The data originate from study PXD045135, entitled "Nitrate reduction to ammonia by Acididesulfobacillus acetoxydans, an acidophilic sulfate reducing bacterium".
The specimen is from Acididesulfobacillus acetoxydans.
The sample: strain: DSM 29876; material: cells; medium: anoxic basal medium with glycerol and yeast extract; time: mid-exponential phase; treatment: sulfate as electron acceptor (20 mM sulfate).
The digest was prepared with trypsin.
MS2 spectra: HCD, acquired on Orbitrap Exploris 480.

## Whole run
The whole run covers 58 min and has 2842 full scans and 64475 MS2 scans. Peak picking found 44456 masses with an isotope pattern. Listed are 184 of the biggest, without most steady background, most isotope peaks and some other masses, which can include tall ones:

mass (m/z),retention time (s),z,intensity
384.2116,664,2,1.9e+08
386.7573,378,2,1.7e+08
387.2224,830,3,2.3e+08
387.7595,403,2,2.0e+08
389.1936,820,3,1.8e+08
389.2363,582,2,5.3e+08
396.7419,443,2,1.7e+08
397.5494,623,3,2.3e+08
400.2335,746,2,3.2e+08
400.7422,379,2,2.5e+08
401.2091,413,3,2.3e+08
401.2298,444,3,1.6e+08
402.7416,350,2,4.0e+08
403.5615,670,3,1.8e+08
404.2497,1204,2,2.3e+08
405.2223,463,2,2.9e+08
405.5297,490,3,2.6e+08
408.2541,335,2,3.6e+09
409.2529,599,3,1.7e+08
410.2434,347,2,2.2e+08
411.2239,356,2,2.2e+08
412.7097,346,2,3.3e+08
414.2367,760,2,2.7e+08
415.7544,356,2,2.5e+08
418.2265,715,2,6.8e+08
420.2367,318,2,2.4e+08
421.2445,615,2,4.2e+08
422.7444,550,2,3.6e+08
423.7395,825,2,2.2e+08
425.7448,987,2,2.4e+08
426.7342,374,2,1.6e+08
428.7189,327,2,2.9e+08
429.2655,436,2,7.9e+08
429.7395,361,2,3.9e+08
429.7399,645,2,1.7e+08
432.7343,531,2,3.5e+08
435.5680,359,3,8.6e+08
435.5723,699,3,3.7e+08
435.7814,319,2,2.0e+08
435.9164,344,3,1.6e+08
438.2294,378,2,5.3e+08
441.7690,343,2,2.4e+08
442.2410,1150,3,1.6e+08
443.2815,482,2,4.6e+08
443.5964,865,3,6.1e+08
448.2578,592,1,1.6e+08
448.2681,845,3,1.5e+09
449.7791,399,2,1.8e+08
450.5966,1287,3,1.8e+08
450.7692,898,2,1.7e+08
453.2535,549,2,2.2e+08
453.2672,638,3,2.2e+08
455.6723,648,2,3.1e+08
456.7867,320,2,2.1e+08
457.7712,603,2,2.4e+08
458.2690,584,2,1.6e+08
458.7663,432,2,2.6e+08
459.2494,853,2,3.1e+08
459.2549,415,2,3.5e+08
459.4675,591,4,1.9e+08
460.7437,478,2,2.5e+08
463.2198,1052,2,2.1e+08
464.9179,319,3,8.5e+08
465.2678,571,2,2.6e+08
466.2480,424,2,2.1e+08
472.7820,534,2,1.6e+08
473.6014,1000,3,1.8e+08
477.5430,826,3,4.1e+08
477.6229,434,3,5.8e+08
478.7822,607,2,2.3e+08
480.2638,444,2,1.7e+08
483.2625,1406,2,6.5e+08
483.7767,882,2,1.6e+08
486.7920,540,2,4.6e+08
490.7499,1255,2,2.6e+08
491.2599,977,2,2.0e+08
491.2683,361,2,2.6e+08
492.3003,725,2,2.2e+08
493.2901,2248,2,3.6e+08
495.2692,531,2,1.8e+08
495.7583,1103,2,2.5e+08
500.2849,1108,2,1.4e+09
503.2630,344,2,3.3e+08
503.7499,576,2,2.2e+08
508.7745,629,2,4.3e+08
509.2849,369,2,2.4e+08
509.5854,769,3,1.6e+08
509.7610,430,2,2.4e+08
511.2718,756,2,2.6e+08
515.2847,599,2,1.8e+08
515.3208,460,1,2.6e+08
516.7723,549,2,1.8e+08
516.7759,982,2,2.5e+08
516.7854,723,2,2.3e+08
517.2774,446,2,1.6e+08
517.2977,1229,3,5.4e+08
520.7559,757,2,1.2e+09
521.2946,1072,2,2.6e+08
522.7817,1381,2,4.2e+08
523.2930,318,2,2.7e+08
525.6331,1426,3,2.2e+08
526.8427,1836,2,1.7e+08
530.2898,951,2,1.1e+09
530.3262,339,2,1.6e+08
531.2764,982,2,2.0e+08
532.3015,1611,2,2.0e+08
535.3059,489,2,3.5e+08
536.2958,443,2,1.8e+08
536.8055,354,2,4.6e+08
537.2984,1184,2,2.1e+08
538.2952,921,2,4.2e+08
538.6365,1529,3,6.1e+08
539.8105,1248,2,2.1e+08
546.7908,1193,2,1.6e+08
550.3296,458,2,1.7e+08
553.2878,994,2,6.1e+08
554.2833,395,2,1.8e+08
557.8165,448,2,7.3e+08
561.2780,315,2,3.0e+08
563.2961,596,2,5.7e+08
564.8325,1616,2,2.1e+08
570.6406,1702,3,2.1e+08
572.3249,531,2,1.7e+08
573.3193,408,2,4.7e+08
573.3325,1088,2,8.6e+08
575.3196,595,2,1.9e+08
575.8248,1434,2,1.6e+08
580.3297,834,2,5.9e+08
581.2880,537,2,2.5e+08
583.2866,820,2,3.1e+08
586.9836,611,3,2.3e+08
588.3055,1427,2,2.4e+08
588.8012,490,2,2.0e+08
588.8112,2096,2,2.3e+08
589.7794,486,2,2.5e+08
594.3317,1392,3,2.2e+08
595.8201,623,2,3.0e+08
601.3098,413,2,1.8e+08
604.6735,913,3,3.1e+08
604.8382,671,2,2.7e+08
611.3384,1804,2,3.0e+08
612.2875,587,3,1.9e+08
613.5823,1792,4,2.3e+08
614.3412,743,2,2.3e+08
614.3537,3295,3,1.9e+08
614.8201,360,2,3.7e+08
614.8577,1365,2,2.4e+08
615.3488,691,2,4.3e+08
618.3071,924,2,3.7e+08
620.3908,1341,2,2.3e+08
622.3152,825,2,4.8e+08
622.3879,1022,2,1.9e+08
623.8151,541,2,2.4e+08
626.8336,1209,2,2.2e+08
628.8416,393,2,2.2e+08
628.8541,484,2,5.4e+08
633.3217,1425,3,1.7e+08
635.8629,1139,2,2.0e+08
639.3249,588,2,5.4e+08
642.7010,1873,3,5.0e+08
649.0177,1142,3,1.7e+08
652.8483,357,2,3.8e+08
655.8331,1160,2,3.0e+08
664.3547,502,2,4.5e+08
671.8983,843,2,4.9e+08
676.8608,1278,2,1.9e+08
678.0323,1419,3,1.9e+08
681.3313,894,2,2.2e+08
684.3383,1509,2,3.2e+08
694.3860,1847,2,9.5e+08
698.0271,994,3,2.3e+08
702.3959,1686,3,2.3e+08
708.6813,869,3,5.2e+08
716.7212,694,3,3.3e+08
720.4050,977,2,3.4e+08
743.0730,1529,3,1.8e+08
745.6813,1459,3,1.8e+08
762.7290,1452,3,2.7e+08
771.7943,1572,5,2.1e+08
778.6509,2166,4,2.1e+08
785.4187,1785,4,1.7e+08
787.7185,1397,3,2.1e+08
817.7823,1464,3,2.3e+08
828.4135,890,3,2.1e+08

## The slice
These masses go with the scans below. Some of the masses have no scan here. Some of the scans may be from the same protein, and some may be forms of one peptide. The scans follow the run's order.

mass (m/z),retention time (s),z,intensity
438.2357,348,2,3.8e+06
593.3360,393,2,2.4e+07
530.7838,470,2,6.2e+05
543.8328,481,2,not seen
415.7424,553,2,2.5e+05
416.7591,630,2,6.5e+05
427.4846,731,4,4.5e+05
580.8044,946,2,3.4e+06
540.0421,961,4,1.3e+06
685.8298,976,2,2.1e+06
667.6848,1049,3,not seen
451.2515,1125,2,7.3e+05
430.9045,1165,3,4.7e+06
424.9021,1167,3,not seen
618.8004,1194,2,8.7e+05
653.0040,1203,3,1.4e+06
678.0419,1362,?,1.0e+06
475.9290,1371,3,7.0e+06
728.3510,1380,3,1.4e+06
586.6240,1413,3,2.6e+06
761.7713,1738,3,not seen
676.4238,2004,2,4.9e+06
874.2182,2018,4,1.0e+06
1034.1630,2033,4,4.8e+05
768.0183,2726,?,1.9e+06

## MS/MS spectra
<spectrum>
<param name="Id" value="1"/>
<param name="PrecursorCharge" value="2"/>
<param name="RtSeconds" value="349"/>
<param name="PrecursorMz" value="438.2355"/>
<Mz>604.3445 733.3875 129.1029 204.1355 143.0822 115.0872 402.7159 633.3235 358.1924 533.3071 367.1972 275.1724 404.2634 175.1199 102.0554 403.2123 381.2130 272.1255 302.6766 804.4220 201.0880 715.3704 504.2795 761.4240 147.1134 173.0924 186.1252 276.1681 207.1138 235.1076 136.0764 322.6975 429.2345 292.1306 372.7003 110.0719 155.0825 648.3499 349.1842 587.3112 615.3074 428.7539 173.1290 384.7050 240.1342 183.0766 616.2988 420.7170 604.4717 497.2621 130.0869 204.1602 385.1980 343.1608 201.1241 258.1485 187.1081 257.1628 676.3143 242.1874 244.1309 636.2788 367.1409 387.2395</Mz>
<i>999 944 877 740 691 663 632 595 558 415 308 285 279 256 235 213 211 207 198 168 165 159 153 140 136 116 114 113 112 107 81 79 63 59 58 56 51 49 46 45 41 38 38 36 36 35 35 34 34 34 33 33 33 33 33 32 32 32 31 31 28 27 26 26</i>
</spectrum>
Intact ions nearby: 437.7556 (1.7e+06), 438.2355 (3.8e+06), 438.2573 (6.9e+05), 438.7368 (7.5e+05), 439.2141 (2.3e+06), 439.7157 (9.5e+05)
Call: AAEAEKTR
P(correct): 99%
Close rivals: none
Protein: Small acid-soluble spore protein, alpha/beta-type, conserved site (DEACI_0550, A0A8S0W237)
Peak identities: 102.0554 Imm-E, 115.0872 a2, 143.0822 b2, 173.0924 int. AE-CO, 175.1199 y1, 183.0766 int. AE-H2O, 201.0880 int. AE, 244.1309 a3, 258.1485 y4-H2O++, 272.1255 b3, 276.1681 y2, 302.6766 y5++, 343.1608 b4, 358.1924 y6-H2O++, 367.1972 y6++, 387.2395 y3-NH3, 402.7159 y7++, 404.2634 y3, 533.3071 y4, 604.3445 y5, 715.3704 y6-H2O, 733.3875 y6, 804.4220 y7

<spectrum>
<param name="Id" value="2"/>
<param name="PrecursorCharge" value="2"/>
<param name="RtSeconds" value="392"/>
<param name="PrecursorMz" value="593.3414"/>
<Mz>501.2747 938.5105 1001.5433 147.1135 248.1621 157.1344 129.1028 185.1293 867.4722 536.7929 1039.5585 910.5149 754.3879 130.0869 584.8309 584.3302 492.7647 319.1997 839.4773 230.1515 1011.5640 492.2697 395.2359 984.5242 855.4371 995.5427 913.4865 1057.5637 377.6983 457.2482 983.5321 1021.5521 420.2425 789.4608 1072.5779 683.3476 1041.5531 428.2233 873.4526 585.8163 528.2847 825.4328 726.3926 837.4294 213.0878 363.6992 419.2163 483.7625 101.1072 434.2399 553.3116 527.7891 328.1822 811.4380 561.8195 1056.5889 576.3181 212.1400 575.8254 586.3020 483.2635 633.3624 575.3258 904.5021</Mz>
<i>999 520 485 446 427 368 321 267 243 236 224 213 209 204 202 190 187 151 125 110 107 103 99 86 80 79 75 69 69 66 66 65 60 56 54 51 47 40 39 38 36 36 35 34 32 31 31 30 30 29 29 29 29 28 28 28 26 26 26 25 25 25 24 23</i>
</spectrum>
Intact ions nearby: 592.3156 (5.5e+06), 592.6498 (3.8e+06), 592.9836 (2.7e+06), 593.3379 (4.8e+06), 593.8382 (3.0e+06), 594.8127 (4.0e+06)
Call: LAPDRGSGLATK
P(correct): 90%
Close rivals: none
Protein: CRISPR-associated protein, Cmr3 (DEACI_0432, A0A8S0Y4A1)
Peak identities: 101.1072 Imm-K, 129.1028 y1-H2O, 130.0869 y1-NH3, 147.1135 y1, 157.1344 a2, 185.1293 b2, 213.0878 int. PD, 230.1515 y2-H2O, 248.1621 y2, 319.1997 y3, 377.6983 b8++, 395.2359 y8++, 434.2399 b9++, 492.2697 y10-H2O++, 492.7647 y10-NH3++, 501.2747 y10++, 527.7891 y11-H2O++, 528.2847 y11-NH3++, 536.7929 y11++, 553.3116 b5, 584.3302 prec-H2O++, 584.8309 prec-H2O++ isotope, 633.3624 y7, 726.3926 a8, 754.3879 b8, 789.4608 y8, 839.4773 a9, 867.4722 b9, 910.5149 a10, 938.5105 b10, 983.5321 y10-H2O, 984.5242 y10-NH3, 1001.5433 y10, 1011.5640 a11, 1021.5521 b11-H2O, 1039.5585 b11, 1072.5779 y11

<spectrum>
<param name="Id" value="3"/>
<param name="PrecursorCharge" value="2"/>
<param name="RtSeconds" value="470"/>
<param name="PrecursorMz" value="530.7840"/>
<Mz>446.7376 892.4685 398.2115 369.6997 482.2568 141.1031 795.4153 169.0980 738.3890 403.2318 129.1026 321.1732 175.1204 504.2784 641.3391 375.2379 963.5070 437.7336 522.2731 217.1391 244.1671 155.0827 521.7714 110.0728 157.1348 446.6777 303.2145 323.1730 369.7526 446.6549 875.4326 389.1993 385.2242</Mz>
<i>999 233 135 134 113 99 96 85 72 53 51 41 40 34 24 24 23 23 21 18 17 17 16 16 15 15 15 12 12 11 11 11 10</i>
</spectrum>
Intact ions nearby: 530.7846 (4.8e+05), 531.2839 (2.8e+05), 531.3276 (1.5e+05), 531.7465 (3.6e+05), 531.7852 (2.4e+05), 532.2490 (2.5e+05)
Call: PAPGPHEVTR
P(correct): 99%
Close rivals: none
Protein: Small acid-soluble spore protein, alpha/beta-type, conserved site (DEACI_0550, A0A8S0W237)
Peak identities: 110.0728 Imm-H, 141.1031 a2, 155.0827 int. PG, 169.0980 b2, 175.1204 y1, 321.1732 y5++, 323.1730 b4, 369.6997 y6++, 375.2379 y3, 398.2115 y7++, 437.7336 y8-H2O++, 446.7376 y8++, 482.2568 y9++, 504.2784 y4, 522.2731 prec-NH3++, 641.3391 y5, 738.3890 y6, 795.4153 y7, 892.4685 y8, 963.5070 y9

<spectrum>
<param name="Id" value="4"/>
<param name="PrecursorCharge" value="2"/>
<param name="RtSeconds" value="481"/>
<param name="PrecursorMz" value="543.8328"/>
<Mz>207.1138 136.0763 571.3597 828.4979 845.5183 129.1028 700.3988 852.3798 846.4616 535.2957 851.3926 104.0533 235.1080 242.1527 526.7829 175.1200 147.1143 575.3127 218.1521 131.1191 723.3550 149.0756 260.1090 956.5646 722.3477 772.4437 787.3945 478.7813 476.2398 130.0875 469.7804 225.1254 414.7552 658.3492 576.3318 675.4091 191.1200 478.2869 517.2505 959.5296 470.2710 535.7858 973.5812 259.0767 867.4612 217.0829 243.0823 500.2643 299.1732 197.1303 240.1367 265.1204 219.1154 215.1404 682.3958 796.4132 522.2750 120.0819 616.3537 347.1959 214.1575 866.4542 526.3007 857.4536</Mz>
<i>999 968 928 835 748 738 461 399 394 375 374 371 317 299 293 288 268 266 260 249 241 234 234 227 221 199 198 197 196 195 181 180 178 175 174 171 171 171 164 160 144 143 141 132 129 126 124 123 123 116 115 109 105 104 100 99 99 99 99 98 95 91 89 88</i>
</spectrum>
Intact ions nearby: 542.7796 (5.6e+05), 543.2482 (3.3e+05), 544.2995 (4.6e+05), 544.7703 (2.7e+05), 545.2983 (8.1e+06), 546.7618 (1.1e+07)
Call: IQGIVTEAKK
P(correct): 99%
Close rivals: none
Protein: Cell wall-associated hydrolase, invasion-associated protein (DEACI_2538, A0A8S0W3N8)
Peak identities: 129.1028 y1-H2O, 130.0875 y1-NH3, 147.1143 y1, 214.1575 a2, 225.1254 b2-NH3, 242.1527 b2, 299.1732 b3, 478.2869 y9-H2O++, 478.7813 y9-NH3++, 675.4091 y6, 828.4979 y8-NH3, 845.5183 y8, 973.5812 y9
Probably co-isolated: AYEM[Oxidation]VEEAK (2+), giving 218.1521 y2, 235.1080 b2, 347.1959 y3, 476.2398 y4, 575.3127 y5, 722.3477 y6, 851.3926 y7

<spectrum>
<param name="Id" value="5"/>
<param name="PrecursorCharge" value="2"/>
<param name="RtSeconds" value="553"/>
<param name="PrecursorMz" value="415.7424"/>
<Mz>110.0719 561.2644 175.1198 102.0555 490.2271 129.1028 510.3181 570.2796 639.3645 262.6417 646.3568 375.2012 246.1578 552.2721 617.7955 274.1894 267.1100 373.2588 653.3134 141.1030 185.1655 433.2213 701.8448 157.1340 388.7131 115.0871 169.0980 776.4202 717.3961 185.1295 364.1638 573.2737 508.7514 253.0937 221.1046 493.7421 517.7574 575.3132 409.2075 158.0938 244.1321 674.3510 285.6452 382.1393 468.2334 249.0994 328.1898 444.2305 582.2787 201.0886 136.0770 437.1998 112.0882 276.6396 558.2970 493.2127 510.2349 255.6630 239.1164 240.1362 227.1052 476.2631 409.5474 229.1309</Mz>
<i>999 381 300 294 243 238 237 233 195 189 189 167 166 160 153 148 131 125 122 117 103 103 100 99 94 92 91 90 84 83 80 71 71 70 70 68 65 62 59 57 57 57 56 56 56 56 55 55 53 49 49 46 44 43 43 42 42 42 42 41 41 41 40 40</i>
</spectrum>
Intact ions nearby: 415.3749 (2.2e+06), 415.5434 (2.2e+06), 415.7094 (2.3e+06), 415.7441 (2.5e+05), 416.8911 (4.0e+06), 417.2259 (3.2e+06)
Call: LAAGTEIR
P(correct): 75%
Close rivals: other - 25%
Protein: Small acid-soluble spore protein, alpha/beta-type, conserved site (DEACI_0550, A0A8S0W237), if the peptide is right
Peak identities: 102.0555 Imm-E, 112.0882 Imm-R-NH3, 157.1340 a2, 158.0938 y1-NH3, 175.1198 y1, 185.1295 b2, 558.2970 y5-NH3, 575.3132 y5, 646.3568 y6, 717.3961 y7
Probably co-isolated: EFRHLADEAR (3+), giving 246.1578 y2, 375.2012 y3, 433.2213 b3, 490.2271 y4, 561.2644 y5, 570.2796 b4, 674.3510 y6

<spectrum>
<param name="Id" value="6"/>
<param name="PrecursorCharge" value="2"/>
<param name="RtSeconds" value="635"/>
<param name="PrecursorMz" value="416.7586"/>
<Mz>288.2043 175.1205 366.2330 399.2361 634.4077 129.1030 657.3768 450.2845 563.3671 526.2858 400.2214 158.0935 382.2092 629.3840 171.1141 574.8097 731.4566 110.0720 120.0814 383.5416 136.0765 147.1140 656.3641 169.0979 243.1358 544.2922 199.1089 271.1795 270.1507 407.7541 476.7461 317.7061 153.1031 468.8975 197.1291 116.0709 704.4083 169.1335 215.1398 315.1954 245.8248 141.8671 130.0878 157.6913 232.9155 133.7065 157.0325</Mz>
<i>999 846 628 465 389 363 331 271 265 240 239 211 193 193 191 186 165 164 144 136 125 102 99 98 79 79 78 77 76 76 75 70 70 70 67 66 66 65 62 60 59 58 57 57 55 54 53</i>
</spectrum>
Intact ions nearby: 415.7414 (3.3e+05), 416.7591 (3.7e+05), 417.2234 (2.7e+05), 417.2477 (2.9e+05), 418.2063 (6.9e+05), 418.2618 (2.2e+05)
Call: not identified

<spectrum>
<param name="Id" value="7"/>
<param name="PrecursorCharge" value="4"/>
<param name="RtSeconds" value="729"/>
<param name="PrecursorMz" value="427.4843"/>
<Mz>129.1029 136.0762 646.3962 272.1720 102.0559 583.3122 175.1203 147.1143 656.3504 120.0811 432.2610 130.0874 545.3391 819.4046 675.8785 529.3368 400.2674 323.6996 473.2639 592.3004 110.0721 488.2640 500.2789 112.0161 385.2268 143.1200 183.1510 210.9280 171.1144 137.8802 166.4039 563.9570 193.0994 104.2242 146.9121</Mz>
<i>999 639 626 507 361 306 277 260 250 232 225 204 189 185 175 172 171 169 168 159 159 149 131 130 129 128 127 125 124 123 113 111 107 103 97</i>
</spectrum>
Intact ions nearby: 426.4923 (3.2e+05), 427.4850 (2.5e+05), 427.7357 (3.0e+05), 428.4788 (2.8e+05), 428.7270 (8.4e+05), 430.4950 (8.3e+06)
Call: LGGEGKVAGYETIERK
P(correct): 90%
Close rivals: none
Protein: CRISPR-associated protein, Cmr3 (DEACI_0432, A0A8S0Y4A1)
Peak identities: 102.0559 Imm-E, 129.1029 y1-H2O, 130.0874 y1-NH3, 136.0762 Imm-Y, 143.1200 a2, 147.1143 y1, 171.1144 b2, 323.6996 y5++, 432.2610 y3, 545.3391 y4, 583.3122 y10++, 646.3962 y5, 675.8785 y12++

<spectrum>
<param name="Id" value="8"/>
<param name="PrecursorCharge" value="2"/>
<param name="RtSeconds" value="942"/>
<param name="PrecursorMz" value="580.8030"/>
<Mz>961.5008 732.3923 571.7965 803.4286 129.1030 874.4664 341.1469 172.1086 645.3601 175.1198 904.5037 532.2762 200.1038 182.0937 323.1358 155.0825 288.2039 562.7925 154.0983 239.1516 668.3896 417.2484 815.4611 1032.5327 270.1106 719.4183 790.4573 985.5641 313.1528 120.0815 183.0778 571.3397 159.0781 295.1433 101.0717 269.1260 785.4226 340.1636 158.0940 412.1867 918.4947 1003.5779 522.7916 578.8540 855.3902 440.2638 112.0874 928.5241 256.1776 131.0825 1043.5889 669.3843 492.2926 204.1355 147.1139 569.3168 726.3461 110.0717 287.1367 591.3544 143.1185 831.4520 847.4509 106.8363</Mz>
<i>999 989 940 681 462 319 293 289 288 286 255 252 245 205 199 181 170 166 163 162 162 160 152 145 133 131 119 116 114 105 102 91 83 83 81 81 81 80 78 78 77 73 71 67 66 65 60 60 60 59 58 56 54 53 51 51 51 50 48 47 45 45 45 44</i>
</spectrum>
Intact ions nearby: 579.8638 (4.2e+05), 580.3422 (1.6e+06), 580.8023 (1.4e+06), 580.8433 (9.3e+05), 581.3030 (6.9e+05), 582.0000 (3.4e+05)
Call: QASAASLDEIR
P(correct): 99%
Close rivals: none
Protein: Small acid-soluble spore protein, alpha/beta-type, conserved site (DEACI_0550, A0A8S0W237)
Peak identities: 101.0717 a1, 112.0874 Imm-R-NH3, 131.0825 int. AS-CO, 158.0940 y1-NH3, 159.0781 int. AS, 172.1086 a2, 175.1198 y1, 182.0937 b2-H2O, 183.0778 b2-NH3, 200.1038 b2, 269.1260 b3-H2O, 270.1106 b3-NH3, 287.1367 b3, 288.2039 y2, 340.1636 b4-H2O, 341.1469 b4-NH3, 412.1867 b5-NH3, 417.2484 y3, 532.2762 y4, 571.7965 prec-H2O++, 645.3601 y5, 726.3461 b8-H2O, 732.3923 y6, 785.4226 y7-H2O, 803.4286 y7, 855.3902 b9-H2O, 874.4664 y8, 961.5008 y9, 1032.5327 y10
Probably co-isolated: VRNAGAVFLGR (2+), giving 256.1776 b2, 492.2926 y4, 569.3168 b6, 668.3896 b7, 719.4183 y7, 790.4573 y8, 815.4611 b8, 904.5037 y9, 985.5641 b10

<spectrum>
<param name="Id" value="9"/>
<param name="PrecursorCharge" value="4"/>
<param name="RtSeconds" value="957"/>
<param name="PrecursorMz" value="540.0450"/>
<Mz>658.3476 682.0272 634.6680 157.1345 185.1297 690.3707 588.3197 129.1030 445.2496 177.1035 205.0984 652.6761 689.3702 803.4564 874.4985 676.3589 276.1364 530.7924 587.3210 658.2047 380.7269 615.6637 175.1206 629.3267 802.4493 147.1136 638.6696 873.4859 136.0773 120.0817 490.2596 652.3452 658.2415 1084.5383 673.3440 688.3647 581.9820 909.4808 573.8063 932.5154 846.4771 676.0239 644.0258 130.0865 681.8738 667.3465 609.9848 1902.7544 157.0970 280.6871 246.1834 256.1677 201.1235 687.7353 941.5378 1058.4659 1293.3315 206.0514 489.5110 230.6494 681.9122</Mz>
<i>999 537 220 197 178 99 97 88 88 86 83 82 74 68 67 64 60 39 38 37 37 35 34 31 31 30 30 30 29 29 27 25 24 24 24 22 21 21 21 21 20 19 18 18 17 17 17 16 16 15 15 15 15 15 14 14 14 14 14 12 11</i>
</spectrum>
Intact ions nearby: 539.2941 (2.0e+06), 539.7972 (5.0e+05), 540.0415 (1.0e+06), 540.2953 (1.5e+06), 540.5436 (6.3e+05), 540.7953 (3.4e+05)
Call: LAAGTEIRQAAADEAEKTRR
P(correct): 99%
Close rivals: none
Protein: Small acid-soluble spore protein, alpha/beta-type, conserved site (DEACI_0550, A0A8S0W237)
Peak identities: 157.1345 a2, 175.1206 y1, 185.1297 b2, 256.1677 b3, 280.6871 y4++, 380.7269 y6++, 445.2496 y7++, 573.8063 y10++, 581.9820 y15+++, 615.6637 y16+++, 634.6680 y17+++, 658.3476 y18+++, 673.3440 y12++, 682.0272 y19+++

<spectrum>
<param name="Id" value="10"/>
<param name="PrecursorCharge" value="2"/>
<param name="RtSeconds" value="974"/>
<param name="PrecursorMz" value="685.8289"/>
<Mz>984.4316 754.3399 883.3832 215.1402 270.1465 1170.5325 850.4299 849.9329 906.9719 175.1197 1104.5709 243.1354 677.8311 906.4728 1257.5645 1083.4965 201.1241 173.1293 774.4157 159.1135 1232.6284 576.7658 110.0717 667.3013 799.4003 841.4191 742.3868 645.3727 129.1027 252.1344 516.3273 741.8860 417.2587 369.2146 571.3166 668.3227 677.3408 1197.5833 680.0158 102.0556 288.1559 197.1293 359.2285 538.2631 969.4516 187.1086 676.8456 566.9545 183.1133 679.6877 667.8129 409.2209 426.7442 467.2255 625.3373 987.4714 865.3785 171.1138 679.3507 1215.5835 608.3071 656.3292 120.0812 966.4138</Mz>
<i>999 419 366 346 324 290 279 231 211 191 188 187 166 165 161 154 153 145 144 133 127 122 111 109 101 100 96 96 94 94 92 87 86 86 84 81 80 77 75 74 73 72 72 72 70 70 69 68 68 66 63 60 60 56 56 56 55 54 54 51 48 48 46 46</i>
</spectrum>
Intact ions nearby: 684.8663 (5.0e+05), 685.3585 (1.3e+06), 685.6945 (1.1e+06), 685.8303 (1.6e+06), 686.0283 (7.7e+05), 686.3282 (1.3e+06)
Call: LSSVTESEEFSR
P(correct): 99%
Close rivals: none
Protein: Small acid-soluble spore protein, alpha/beta-type, conserved site (DEACI_0550, A0A8S0W237)
Peak identities: 102.0556 Imm-E, 120.0812 Imm-F, 159.1135 int. SV-CO, 173.1293 a2, 175.1197 y1, 183.1133 b2-H2O, 187.1086 int. SV, 201.1241 b2, 270.1465 b3-H2O, 288.1559 b3, 369.2146 b4-H2O, 409.2209 y3, 538.2631 y4, 576.7658 y10-H2O++, 667.3013 y5, 754.3399 y6, 865.3785 y7-H2O, 883.3832 y7, 966.4138 y8-H2O, 984.4316 y8, 1083.4965 y9, 1170.5325 y10, 1257.5645 y11
Probably co-isolated: ELITDLHQGSSVEEVKNR (3+), giving 243.1354 b2, 417.2587 y3, 516.3273 y4, 645.3727 y5, 774.4157 y6, 1104.5709 y10, 1232.6284 y11

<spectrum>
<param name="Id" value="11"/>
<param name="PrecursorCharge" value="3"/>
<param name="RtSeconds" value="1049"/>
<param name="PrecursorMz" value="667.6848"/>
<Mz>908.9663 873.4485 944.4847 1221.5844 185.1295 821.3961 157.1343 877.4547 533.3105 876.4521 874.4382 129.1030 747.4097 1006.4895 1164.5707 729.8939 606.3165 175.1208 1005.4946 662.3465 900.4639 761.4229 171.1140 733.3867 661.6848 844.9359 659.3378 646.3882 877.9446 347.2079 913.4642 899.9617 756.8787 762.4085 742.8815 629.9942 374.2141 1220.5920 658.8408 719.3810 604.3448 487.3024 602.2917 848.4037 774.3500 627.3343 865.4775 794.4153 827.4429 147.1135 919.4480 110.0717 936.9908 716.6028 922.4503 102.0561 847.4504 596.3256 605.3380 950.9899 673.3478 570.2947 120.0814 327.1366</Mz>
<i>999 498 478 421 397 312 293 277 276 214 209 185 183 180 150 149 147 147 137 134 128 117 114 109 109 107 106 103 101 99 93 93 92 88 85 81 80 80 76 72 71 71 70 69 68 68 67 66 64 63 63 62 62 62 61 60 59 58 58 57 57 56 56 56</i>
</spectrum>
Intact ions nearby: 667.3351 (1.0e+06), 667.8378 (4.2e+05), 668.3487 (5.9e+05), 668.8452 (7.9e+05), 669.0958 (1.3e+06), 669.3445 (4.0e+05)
Compared with scan 9, the neutral mass is about 156.12 Da lighter. The peaks in common include that scan's b2 and y1. Moved by the same mass, divided by the ion's charge: that scan's y18+++ to 606.3165 (y17+++ here), y19+++ to 629.9942 (y18+++ here).
Call: LAAGTEIRQAAADEAEKTR
P(correct): 99%
Close rivals: none
Protein: Small acid-soluble spore protein, alpha/beta-type, conserved site (DEACI_0550, A0A8S0W237)
Peak identities: 102.0561 Imm-E, 157.1343 a2, 175.1208 y1, 185.1295 b2, 533.3105 y4, 604.3448 y5, 606.3165 y17+++, 629.9942 y18+++, 661.6848 prec-H2O+++, 673.3478 y12++, 729.8939 y13++, 733.3867 y6, 794.4153 y14++, 844.9359 y15++, 873.4485 y16++, 899.9617 y17-H2O++, 900.4639 y17-H2O++ isotope, 908.9663 y17++, 919.4480 y8, 944.4847 y18++
Probably co-isolated: IGGTEDDISVTAR (2+), giving 171.1140 b2, 347.2079 y3, 646.3882 y6, 761.4229 y7, 876.4521 y8, 1005.4946 y9

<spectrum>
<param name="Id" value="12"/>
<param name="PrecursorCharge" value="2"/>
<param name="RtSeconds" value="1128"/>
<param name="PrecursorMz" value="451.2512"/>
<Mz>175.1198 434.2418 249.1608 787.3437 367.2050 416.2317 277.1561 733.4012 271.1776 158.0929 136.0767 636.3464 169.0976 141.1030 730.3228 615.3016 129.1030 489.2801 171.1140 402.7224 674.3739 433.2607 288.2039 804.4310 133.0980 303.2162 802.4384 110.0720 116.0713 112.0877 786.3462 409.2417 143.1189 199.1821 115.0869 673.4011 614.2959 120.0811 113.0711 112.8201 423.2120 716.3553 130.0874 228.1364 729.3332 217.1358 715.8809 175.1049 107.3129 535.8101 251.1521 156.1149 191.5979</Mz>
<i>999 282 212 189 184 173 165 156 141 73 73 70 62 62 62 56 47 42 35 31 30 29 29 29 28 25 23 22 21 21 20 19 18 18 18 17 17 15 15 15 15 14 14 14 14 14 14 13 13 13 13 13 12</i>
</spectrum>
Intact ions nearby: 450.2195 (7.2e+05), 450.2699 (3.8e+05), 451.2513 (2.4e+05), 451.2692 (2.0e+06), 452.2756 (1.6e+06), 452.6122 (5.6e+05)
Call: PAPFGEKR
P(correct): 99%
Close rivals: none
Protein: CRISPR-associated protein, Cmr3 (DEACI_0432, A0A8S0Y4A1)
Peak identities: 112.0877 Imm-R-NH3, 120.0811 Imm-F, 141.1030 a2, 158.0929 y1-NH3, 169.0976 b2, 175.1198 y1, 303.2162 y2, 367.2050 y6++, 402.7224 y7++, 489.2801 y4, 636.3464 y5, 733.4012 y6, 804.4310 y7

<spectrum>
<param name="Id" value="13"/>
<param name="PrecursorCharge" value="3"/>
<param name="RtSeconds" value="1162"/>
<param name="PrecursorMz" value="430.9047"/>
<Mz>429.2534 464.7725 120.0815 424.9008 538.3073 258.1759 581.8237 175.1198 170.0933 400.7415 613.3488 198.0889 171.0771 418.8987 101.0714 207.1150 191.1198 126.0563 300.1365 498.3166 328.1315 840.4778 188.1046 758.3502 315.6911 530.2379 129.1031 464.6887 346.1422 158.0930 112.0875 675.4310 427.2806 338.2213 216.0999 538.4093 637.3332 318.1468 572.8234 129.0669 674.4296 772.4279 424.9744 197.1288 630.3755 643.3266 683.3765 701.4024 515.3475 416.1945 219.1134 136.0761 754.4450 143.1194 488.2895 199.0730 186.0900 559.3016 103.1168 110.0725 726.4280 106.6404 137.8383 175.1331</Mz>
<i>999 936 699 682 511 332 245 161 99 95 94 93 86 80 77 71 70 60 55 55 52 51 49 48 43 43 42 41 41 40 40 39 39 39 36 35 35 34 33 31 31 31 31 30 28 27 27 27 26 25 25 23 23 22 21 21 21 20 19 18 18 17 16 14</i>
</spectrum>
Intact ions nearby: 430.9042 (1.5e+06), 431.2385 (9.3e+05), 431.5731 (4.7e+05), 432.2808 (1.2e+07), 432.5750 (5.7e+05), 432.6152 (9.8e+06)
Call: QSFAGGLDAIRR
P(correct): 99%
Close rivals: none
Protein: Small acid-soluble spore protein, alpha/beta-type, conserved site (DEACI_0550, A0A8S0W237)
Peak identities: 101.0714 a1, 112.0875 Imm-R-NH3, 120.0815 Imm-F, 129.0669 int. AG, 158.0930 y1-NH3, 175.1198 y1, 186.0900 int. AGG, 188.1046 a2, 191.1198 int. FA-CO, 198.0889 b2-H2O, 199.0730 b2-NH3, 216.0999 b2, 219.1134 int. FA, 258.1759 y4++, 315.6911 y5++, 346.1422 b3-NH3, 400.7415 y7++, 416.1945 b4-H2O, 424.9008 prec-H2O+++, 427.2806 y3-NH3, 429.2534 y8++, 464.7725 y9++, 498.3166 y4-NH3, 515.3475 y4, 530.2379 b6-H2O, 538.3073 y10++, 572.8234 y11-H2O++, 581.8237 y11++, 613.3488 y5-NH3, 630.3755 y5, 643.3266 b7-H2O, 726.4280 y6-NH3, 758.3502 b8-H2O, 840.4778 y8-NH3

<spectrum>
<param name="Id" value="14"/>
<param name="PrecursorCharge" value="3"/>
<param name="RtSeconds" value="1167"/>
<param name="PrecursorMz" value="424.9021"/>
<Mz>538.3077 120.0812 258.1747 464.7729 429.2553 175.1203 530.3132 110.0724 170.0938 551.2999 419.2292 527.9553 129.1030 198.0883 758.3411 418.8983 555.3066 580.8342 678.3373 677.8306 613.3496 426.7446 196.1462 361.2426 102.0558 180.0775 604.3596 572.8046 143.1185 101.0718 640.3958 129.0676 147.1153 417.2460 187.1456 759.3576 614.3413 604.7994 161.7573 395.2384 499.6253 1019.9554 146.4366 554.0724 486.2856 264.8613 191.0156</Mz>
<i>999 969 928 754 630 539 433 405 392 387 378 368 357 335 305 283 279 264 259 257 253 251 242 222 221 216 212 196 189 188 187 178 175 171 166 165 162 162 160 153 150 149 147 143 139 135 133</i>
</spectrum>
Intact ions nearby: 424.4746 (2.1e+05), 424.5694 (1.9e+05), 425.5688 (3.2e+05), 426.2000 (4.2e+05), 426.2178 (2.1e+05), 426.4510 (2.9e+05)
Against scan 13, this peptide measures about 18.01 Da lighter. The peaks in common include scan 13's y1, y4++, y8++, y9++ and y10++. Shifted by that mass: that scan's b2 to 198.0883.
Call: QS[Dehydrated]FAGGLDAIRR
P(correct): 90%
Close rivals: none
Protein: Small acid-soluble spore protein, alpha/beta-type, conserved site (DEACI_0550, A0A8S0W237)
Peak identities: 101.0718 a1, 120.0812 Imm-F, 129.0676 int. AG, 170.0938 a2, 175.1203 y1, 180.0775 b2-H2O, 198.0883 b2, 258.1747 y4++, 418.8983 prec-H2O+++, 419.2292 prec-NH3+++, 429.2553 y8++, 464.7729 y9++, 538.3077 y10++, 613.3496 y5-NH3, 758.3411 b8

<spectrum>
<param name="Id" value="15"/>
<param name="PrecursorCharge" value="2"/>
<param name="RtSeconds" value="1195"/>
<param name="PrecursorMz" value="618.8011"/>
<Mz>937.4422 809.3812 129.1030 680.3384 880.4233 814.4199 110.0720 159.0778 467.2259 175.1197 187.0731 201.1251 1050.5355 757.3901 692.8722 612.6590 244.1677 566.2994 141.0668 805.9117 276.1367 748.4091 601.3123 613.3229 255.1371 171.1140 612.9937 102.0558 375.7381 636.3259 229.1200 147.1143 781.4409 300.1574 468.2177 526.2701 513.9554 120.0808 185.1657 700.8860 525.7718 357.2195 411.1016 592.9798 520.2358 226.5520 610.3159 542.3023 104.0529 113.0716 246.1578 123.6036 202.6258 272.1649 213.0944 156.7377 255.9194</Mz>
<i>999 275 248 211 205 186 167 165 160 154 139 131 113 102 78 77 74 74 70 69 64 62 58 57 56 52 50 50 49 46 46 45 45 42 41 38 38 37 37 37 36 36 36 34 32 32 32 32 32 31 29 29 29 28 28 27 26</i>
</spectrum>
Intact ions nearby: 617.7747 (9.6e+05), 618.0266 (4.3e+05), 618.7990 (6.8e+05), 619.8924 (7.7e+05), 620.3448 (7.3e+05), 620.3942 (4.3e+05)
Call: no confident match

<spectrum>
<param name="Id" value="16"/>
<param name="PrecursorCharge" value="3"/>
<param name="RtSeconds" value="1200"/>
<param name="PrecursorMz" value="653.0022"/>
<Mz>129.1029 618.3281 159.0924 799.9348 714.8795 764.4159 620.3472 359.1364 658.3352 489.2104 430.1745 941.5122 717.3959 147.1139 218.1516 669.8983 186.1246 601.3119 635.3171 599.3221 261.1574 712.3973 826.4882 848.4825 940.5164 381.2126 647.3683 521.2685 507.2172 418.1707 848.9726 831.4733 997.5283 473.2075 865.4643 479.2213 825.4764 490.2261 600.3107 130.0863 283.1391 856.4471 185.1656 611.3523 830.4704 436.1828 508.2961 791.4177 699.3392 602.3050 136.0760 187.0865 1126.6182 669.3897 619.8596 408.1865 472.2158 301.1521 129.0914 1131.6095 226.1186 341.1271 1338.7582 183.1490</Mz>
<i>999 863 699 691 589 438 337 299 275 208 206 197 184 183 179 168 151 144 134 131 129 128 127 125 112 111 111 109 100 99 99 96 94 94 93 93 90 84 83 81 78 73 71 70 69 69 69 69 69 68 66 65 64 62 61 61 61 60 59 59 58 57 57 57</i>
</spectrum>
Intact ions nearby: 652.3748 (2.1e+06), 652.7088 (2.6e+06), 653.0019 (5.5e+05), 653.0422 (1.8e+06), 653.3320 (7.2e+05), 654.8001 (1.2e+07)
Call: DGWAVLNAEDRPSAEKAK
P(correct): 90%
Close rivals: none
Protein: UDP-N-acetylmuramoyl-tripeptide--D-alanyl-D-alanine ligase (murF, A0A8S0WHS8)
Peak identities: 129.1029 y1-H2O, 130.0863 y1-NH3, 147.1139 y1, 159.0924 Imm-W, 218.1516 y2, 341.1271 b3-H2O, 359.1364 b3, 430.1745 b4, 472.2158 int. AEDR, 601.3119 y11++, 658.3352 y12++, 712.3973 y7-H2O, 714.8795 y13++, 764.4159 y14++, 791.4177 y15-NH3++, 799.9348 y15++
Probably co-isolated: KVQQDIIDGKIVPPYNK (3+), giving 261.1574 y2, 599.3221 b5, 618.3281 y5, 717.3959 y6, 940.5164 b8

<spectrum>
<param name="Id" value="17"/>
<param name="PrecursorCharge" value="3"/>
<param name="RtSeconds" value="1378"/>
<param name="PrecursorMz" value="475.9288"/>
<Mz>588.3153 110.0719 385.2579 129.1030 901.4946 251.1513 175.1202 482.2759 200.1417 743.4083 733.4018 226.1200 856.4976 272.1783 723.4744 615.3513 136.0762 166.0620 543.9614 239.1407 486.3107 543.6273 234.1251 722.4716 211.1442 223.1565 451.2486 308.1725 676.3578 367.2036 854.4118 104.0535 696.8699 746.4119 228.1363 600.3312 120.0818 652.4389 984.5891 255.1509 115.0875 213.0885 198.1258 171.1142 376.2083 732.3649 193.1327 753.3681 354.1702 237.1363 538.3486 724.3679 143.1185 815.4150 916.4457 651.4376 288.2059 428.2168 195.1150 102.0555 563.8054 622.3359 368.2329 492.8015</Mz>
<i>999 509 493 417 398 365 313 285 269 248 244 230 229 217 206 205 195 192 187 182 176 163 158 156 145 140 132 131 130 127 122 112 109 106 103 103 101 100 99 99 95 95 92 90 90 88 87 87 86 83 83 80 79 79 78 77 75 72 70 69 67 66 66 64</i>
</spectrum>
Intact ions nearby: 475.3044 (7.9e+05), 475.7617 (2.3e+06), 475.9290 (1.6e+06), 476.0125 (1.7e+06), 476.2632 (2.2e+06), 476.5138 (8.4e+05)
Compared with scan 12, the neutral mass is about 524.28 Da heavier. Recurring here: that scan's y1, y6 and y6++.
Call: WLPQPAPFGEKR
P(correct): 90%
Close rivals: none
Protein: CRISPR-associated protein, Cmr3 (DEACI_0432, A0A8S0Y4A1)
Peak identities: 102.0555 Imm-E, 120.0818 Imm-F, 175.1202 y1, 272.1783 a2, 367.2036 y6++, 376.2083 y10+++, 451.2486 y8++, 563.8054 y10++, 622.3359 b5, 733.4018 y6, 901.4946 y8
Probably co-isolated: TGIHVNYMKLQETPLR (4+), giving 288.2059 y2, 385.2579 y3, 615.3513 y5, 743.4083 y6, 984.5891 y8

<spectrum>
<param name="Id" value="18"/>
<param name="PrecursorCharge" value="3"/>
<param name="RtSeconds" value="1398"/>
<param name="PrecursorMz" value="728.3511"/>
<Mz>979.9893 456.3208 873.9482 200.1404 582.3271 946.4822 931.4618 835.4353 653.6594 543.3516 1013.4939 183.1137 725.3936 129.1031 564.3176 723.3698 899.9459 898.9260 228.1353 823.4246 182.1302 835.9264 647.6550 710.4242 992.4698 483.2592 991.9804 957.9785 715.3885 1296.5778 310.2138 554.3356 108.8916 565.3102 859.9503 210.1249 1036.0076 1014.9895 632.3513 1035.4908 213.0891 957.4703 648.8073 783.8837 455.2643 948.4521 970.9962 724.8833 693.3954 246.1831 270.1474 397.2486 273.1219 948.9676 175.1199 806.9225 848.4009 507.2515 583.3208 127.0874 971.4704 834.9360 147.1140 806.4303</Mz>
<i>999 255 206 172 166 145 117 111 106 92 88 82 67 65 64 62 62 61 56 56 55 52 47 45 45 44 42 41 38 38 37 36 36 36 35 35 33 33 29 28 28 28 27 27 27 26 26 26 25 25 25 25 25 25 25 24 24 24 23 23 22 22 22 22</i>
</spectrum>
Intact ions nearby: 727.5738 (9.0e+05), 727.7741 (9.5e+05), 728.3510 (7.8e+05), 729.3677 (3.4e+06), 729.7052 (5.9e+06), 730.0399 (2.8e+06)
Call: LSSVTESEEFSRNLAAEGEK
P(correct): 90%
Close rivals: none
Protein: Small acid-soluble spore protein, alpha/beta-type, conserved site (DEACI_0550, A0A8S0W237)
Peak identities: 129.1031 y1-H2O, 147.1140 y1, 183.1137 b2-H2O, 270.1474 b3-H2O, 783.8837 y14++, 848.4009 y15++, 898.9260 y16++, 948.4521 y17++, 991.9804 y18++, 1035.4908 y19++

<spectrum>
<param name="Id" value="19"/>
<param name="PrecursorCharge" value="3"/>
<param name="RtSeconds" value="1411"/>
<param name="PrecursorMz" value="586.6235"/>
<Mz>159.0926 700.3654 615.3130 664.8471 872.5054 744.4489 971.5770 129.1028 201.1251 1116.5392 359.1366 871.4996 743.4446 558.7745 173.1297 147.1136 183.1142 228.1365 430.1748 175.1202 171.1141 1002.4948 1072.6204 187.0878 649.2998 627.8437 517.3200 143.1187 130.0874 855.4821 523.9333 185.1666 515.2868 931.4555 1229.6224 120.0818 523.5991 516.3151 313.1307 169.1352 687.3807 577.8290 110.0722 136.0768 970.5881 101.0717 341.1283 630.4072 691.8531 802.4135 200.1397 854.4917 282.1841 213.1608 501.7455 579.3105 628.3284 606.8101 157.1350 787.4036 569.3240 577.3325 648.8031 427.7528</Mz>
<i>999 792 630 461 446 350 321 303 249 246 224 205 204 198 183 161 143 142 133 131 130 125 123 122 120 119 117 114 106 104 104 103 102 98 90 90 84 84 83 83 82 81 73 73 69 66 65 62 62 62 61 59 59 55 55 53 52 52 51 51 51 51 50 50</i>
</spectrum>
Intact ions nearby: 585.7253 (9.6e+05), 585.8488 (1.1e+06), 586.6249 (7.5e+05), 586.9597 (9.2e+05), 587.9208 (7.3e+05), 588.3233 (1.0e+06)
Compared with scan 16, this peptide measures about 199.14 Da lighter. Shared peaks include scan 16's b3, b4 and y1. Moved by the same mass, divided by the ion's charge: scan 16's y11++ to 501.7455 (y9++ here), y12++ to 558.7745 (y10++ here), y13++ to 615.3130 (y11++ here), y14++ to 664.8471 (y12++ here), y15++ to 700.3654 (y13++ here).
Call: DGWAVLNAEDRPSAEK
P(correct): 99%
Close rivals: none
Protein: UDP-N-acetylmuramoyl-tripeptide--D-alanyl-D-alanine ligase (murF, A0A8S0WHS8)
Peak identities: 129.1028 y1-H2O, 130.0874 y1-NH3, 143.1187 int. AV-CO, 147.1136 y1, 159.0926 Imm-W, 171.1141 int. AV, 185.1666 int. VL-CO, 200.1397 int. LN-CO, 213.1608 int. VL, 228.1365 int. LN, 341.1283 b3-H2O, 359.1366 b3, 430.1748 b4, 501.7455 y9++, 558.7745 y10++, 615.3130 y11++, 664.8471 y12++, 687.3807 y6, 691.8531 y13-NH3++, 700.3654 y13++, 802.4135 y7, 931.4555 y8, 1002.4948 y9, 1116.5392 y10, 1229.6224 y11

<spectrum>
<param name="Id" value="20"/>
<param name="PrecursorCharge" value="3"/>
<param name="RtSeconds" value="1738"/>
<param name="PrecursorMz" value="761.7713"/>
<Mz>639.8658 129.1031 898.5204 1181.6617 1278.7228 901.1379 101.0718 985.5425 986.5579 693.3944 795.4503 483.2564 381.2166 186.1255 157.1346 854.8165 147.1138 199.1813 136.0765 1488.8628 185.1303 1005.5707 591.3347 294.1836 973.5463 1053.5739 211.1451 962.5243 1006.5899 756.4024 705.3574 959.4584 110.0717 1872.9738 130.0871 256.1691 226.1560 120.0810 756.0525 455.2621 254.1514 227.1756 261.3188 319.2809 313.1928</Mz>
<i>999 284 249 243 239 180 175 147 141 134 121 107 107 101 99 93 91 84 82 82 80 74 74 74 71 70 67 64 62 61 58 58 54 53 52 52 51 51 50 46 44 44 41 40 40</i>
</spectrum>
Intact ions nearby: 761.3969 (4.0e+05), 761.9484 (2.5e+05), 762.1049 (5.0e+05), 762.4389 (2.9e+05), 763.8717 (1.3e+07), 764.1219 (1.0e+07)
Call: ALQPGVSAAPLPPVSPSAVQAAVR
P(correct): 90%
Close rivals: none
Protein: Small acid-soluble spore protein, alpha/beta-type, conserved site (DEACI_0550, A0A8S0W237)
Peak identities: 101.0718 Imm-Q, 157.1346 a2, 185.1303 b2, 211.1451 int. PL, 254.1514 int. PGV, 294.1836 int. PPV, 313.1928 b3, 381.2166 int. PPVS, 483.2564 int. PSAVQ, 591.3347 y12++, 639.8658 y13++, 795.4503 b9, 898.5204 y9, 985.5425 y10, 1005.5707 b11, 1181.6617 y12, 1278.7228 y13, 1488.8628 y15

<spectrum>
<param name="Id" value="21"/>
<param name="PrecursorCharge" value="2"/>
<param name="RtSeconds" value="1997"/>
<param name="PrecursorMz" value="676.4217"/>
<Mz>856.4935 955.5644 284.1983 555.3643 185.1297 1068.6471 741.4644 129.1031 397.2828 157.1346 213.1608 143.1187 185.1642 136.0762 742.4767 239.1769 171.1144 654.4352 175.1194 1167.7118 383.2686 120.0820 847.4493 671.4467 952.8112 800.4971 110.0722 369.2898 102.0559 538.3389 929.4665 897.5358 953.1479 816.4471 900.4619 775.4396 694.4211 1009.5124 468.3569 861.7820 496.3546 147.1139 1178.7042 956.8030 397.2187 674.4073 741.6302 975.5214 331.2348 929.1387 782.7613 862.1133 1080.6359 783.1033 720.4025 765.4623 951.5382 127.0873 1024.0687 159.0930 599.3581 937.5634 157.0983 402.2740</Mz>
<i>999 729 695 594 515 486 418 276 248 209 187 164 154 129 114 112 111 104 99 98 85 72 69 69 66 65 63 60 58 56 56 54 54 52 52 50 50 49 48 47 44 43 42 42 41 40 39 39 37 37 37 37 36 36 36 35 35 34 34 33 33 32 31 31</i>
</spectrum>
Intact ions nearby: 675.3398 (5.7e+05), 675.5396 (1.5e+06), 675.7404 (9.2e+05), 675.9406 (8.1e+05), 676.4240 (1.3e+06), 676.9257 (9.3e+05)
Call: ALVLVDSVPVALR
P(correct): 99%
Close rivals: none
Protein: UDP-N-acetylmuramoyl-tripeptide--D-alanyl-D-alanine ligase (murF, A0A8S0WHS8)
Peak identities: 143.1187 int. VA-CO, 157.1346 a2, 171.1144 int. VA, 175.1194 y1, 185.1297 b2, 185.1642 int. LV-CO, 213.1608 int. LV, 284.1983 b3, 369.2898 a4, 397.2828 b4, 468.3569 a5, 496.3546 b5, 538.3389 y5-NH3, 555.3643 y5, 654.4352 y6, 741.4644 y7, 856.4935 y8, 955.5644 y9, 1068.6471 y10, 1167.7118 y11
Probably co-isolated: KPLLGNAAEGNYEAVVALAK (3+), giving 147.1139 y1, 331.2348 y3, 402.2740 y4, 671.4467 y7, 765.4623 b8, 800.4971 y8

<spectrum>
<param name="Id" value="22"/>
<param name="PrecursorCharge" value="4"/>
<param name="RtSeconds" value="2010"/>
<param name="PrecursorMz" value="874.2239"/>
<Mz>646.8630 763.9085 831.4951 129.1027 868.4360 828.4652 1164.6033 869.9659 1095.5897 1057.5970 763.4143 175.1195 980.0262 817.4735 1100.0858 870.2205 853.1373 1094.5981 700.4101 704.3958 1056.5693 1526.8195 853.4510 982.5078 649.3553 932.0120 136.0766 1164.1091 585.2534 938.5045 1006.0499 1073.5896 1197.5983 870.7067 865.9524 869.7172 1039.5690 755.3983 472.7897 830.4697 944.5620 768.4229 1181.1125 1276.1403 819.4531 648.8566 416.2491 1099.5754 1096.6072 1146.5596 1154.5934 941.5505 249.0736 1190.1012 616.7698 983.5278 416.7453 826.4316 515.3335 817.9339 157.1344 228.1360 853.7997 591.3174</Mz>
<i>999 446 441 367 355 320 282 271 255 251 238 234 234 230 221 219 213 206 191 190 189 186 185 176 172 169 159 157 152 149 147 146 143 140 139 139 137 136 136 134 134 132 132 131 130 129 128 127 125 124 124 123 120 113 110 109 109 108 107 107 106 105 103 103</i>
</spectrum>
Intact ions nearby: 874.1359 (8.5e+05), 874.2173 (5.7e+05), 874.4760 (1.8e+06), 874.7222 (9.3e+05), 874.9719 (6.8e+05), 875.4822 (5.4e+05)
Call: LAPDRGSGLATKETSFLVDYEGLELPNKGFIR
P(correct): 90%
Close rivals: none
Protein: CRISPR-associated protein, Cmr3 (DEACI_0432, A0A8S0Y4A1)
Peak identities: 136.0766 Imm-Y, 157.1344 a2, 175.1195 y1, 416.2491 y7++, 472.7897 y8++, 648.8566 b13++, 649.3553 b13++ isotope, 768.4229 y13++, 831.4951 y7, 869.7172 prec-H2O++++, 869.9659 prec-NH3++++, 870.2205 prec-NH3++++ isotope, 932.0120 y16++, 938.5045 b10, 944.5620 y8, 980.0262 b19++, 1039.5690 b11, 1056.5693 y9-NH3, 1073.5896 y9, 1099.5754 y19++, 1100.0858 y19++ isotope, 1154.5934 b22++, 1164.1091 y20++, 1164.6033 y20++ isotope

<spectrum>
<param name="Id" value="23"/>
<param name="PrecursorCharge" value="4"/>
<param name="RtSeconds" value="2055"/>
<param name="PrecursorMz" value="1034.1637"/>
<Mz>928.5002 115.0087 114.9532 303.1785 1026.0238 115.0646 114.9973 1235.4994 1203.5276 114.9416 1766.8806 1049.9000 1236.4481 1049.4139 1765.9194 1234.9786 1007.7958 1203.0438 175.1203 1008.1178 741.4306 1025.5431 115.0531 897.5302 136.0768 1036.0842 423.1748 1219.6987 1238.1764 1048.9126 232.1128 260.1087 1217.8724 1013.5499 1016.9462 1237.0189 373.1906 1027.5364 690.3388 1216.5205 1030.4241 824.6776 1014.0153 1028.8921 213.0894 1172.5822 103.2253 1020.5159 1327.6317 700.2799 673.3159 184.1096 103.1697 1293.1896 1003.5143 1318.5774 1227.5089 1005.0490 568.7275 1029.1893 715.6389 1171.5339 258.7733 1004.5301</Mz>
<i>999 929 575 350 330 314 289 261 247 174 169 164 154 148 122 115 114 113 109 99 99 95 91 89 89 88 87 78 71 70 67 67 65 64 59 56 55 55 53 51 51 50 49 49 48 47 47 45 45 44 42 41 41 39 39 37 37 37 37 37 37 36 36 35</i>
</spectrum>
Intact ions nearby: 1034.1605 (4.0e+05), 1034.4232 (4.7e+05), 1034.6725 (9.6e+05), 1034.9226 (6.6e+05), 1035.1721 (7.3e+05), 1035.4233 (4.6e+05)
Call: none found

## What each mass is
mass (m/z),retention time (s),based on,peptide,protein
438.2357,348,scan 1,AAEAEKTR,"Small acid-soluble spore protein, alpha/beta-type, conserved site (A0A8S0W237)"
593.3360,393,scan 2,LAPDRGSGLATK,"CRISPR-associated protein, Cmr3 (A0A8S0Y4A1)"
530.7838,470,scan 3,PAPGPHEVTR,"Small acid-soluble spore protein, alpha/beta-type, conserved site (A0A8S0W237)"
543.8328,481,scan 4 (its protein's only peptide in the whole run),IQGIVTEAKK,"Cell wall-associated hydrolase, invasion-associated protein (A0A8S0W3N8) (rests on one peptide)"
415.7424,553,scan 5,LAAGTEIR (uncertain),"Small acid-soluble spore protein, alpha/beta-type, conserved site (A0A8S0W237), if the peptide is right"
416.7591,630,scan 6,unassigned,-
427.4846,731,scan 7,LGGEGKVAGYETIERK,"CRISPR-associated protein, Cmr3 (A0A8S0Y4A1)"
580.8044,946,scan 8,QASAASLDEIR,"Small acid-soluble spore protein, alpha/beta-type, conserved site (A0A8S0W237)"
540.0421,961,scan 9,LAAGTEIRQAAADEAEKTRR,"Small acid-soluble spore protein, alpha/beta-type, conserved site (A0A8S0W237)"
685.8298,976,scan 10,LSSVTESEEFSR,"Small acid-soluble spore protein, alpha/beta-type, conserved site (A0A8S0W237)"
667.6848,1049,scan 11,LAAGTEIRQAAADEAEKTR,"Small acid-soluble spore protein, alpha/beta-type, conserved site (A0A8S0W237)"
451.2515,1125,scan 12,PAPFGEKR,"CRISPR-associated protein, Cmr3 (A0A8S0Y4A1)"
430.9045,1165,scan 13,QSFAGGLDAIRR,"Small acid-soluble spore protein, alpha/beta-type, conserved site (A0A8S0W237)"
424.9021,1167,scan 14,QS[Dehydrated]FAGGLDAIRR,"Small acid-soluble spore protein, alpha/beta-type, conserved site (A0A8S0W237)"
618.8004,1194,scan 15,unassigned,-
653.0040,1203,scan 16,DGWAVLNAEDRPSAEKAK,murF
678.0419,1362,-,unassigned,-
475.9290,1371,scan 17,WLPQPAPFGEKR,"CRISPR-associated protein, Cmr3 (A0A8S0Y4A1)"
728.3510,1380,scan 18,LSSVTESEEFSRNLAAEGEK,"Small acid-soluble spore protein, alpha/beta-type, conserved site (A0A8S0W237)"
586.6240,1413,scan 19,DGWAVLNAEDRPSAEK,murF
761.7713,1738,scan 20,ALQPGVSAAPLPPVSPSAVQAAVR,"Small acid-soluble spore protein, alpha/beta-type, conserved site (A0A8S0W237)"
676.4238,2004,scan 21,ALVLVDSVPVALR,murF
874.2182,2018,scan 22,LAPDRGSGLATKETSFLVDYEGLELPNKGFIR,"CRISPR-associated protein, Cmr3 (A0A8S0Y4A1)"
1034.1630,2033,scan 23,unassigned,-
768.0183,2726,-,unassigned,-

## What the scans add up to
- Scans 1, 3, 8, 9, 10, 11, 13, 14, 18 and 20: 9 peptides of Small acid-soluble spore protein, alpha/beta-type, conserved site (DEACI_0550, A0A8S0W237). These scans cover residues 341-350, 352-375, 446-465, 479-497, 520-539 and 542-553 of its 663 residues. Scan 5 may belong here too.
- Scans 2, 7, 12, 17 and 22: 5 peptides of CRISPR-associated protein, Cmr3 (DEACI_0432, A0A8S0Y4A1). These scans cover residues 191-250 of its 361 residues.
- Scans 16, 19 and 21: 3 peptides of UDP-N-acetylmuramoyl-tripeptide--D-alanyl-D-alanine ligase (murF, A0A8S0WHS8). These scans cover residues 90-102 and 226-243 of its 478 residues.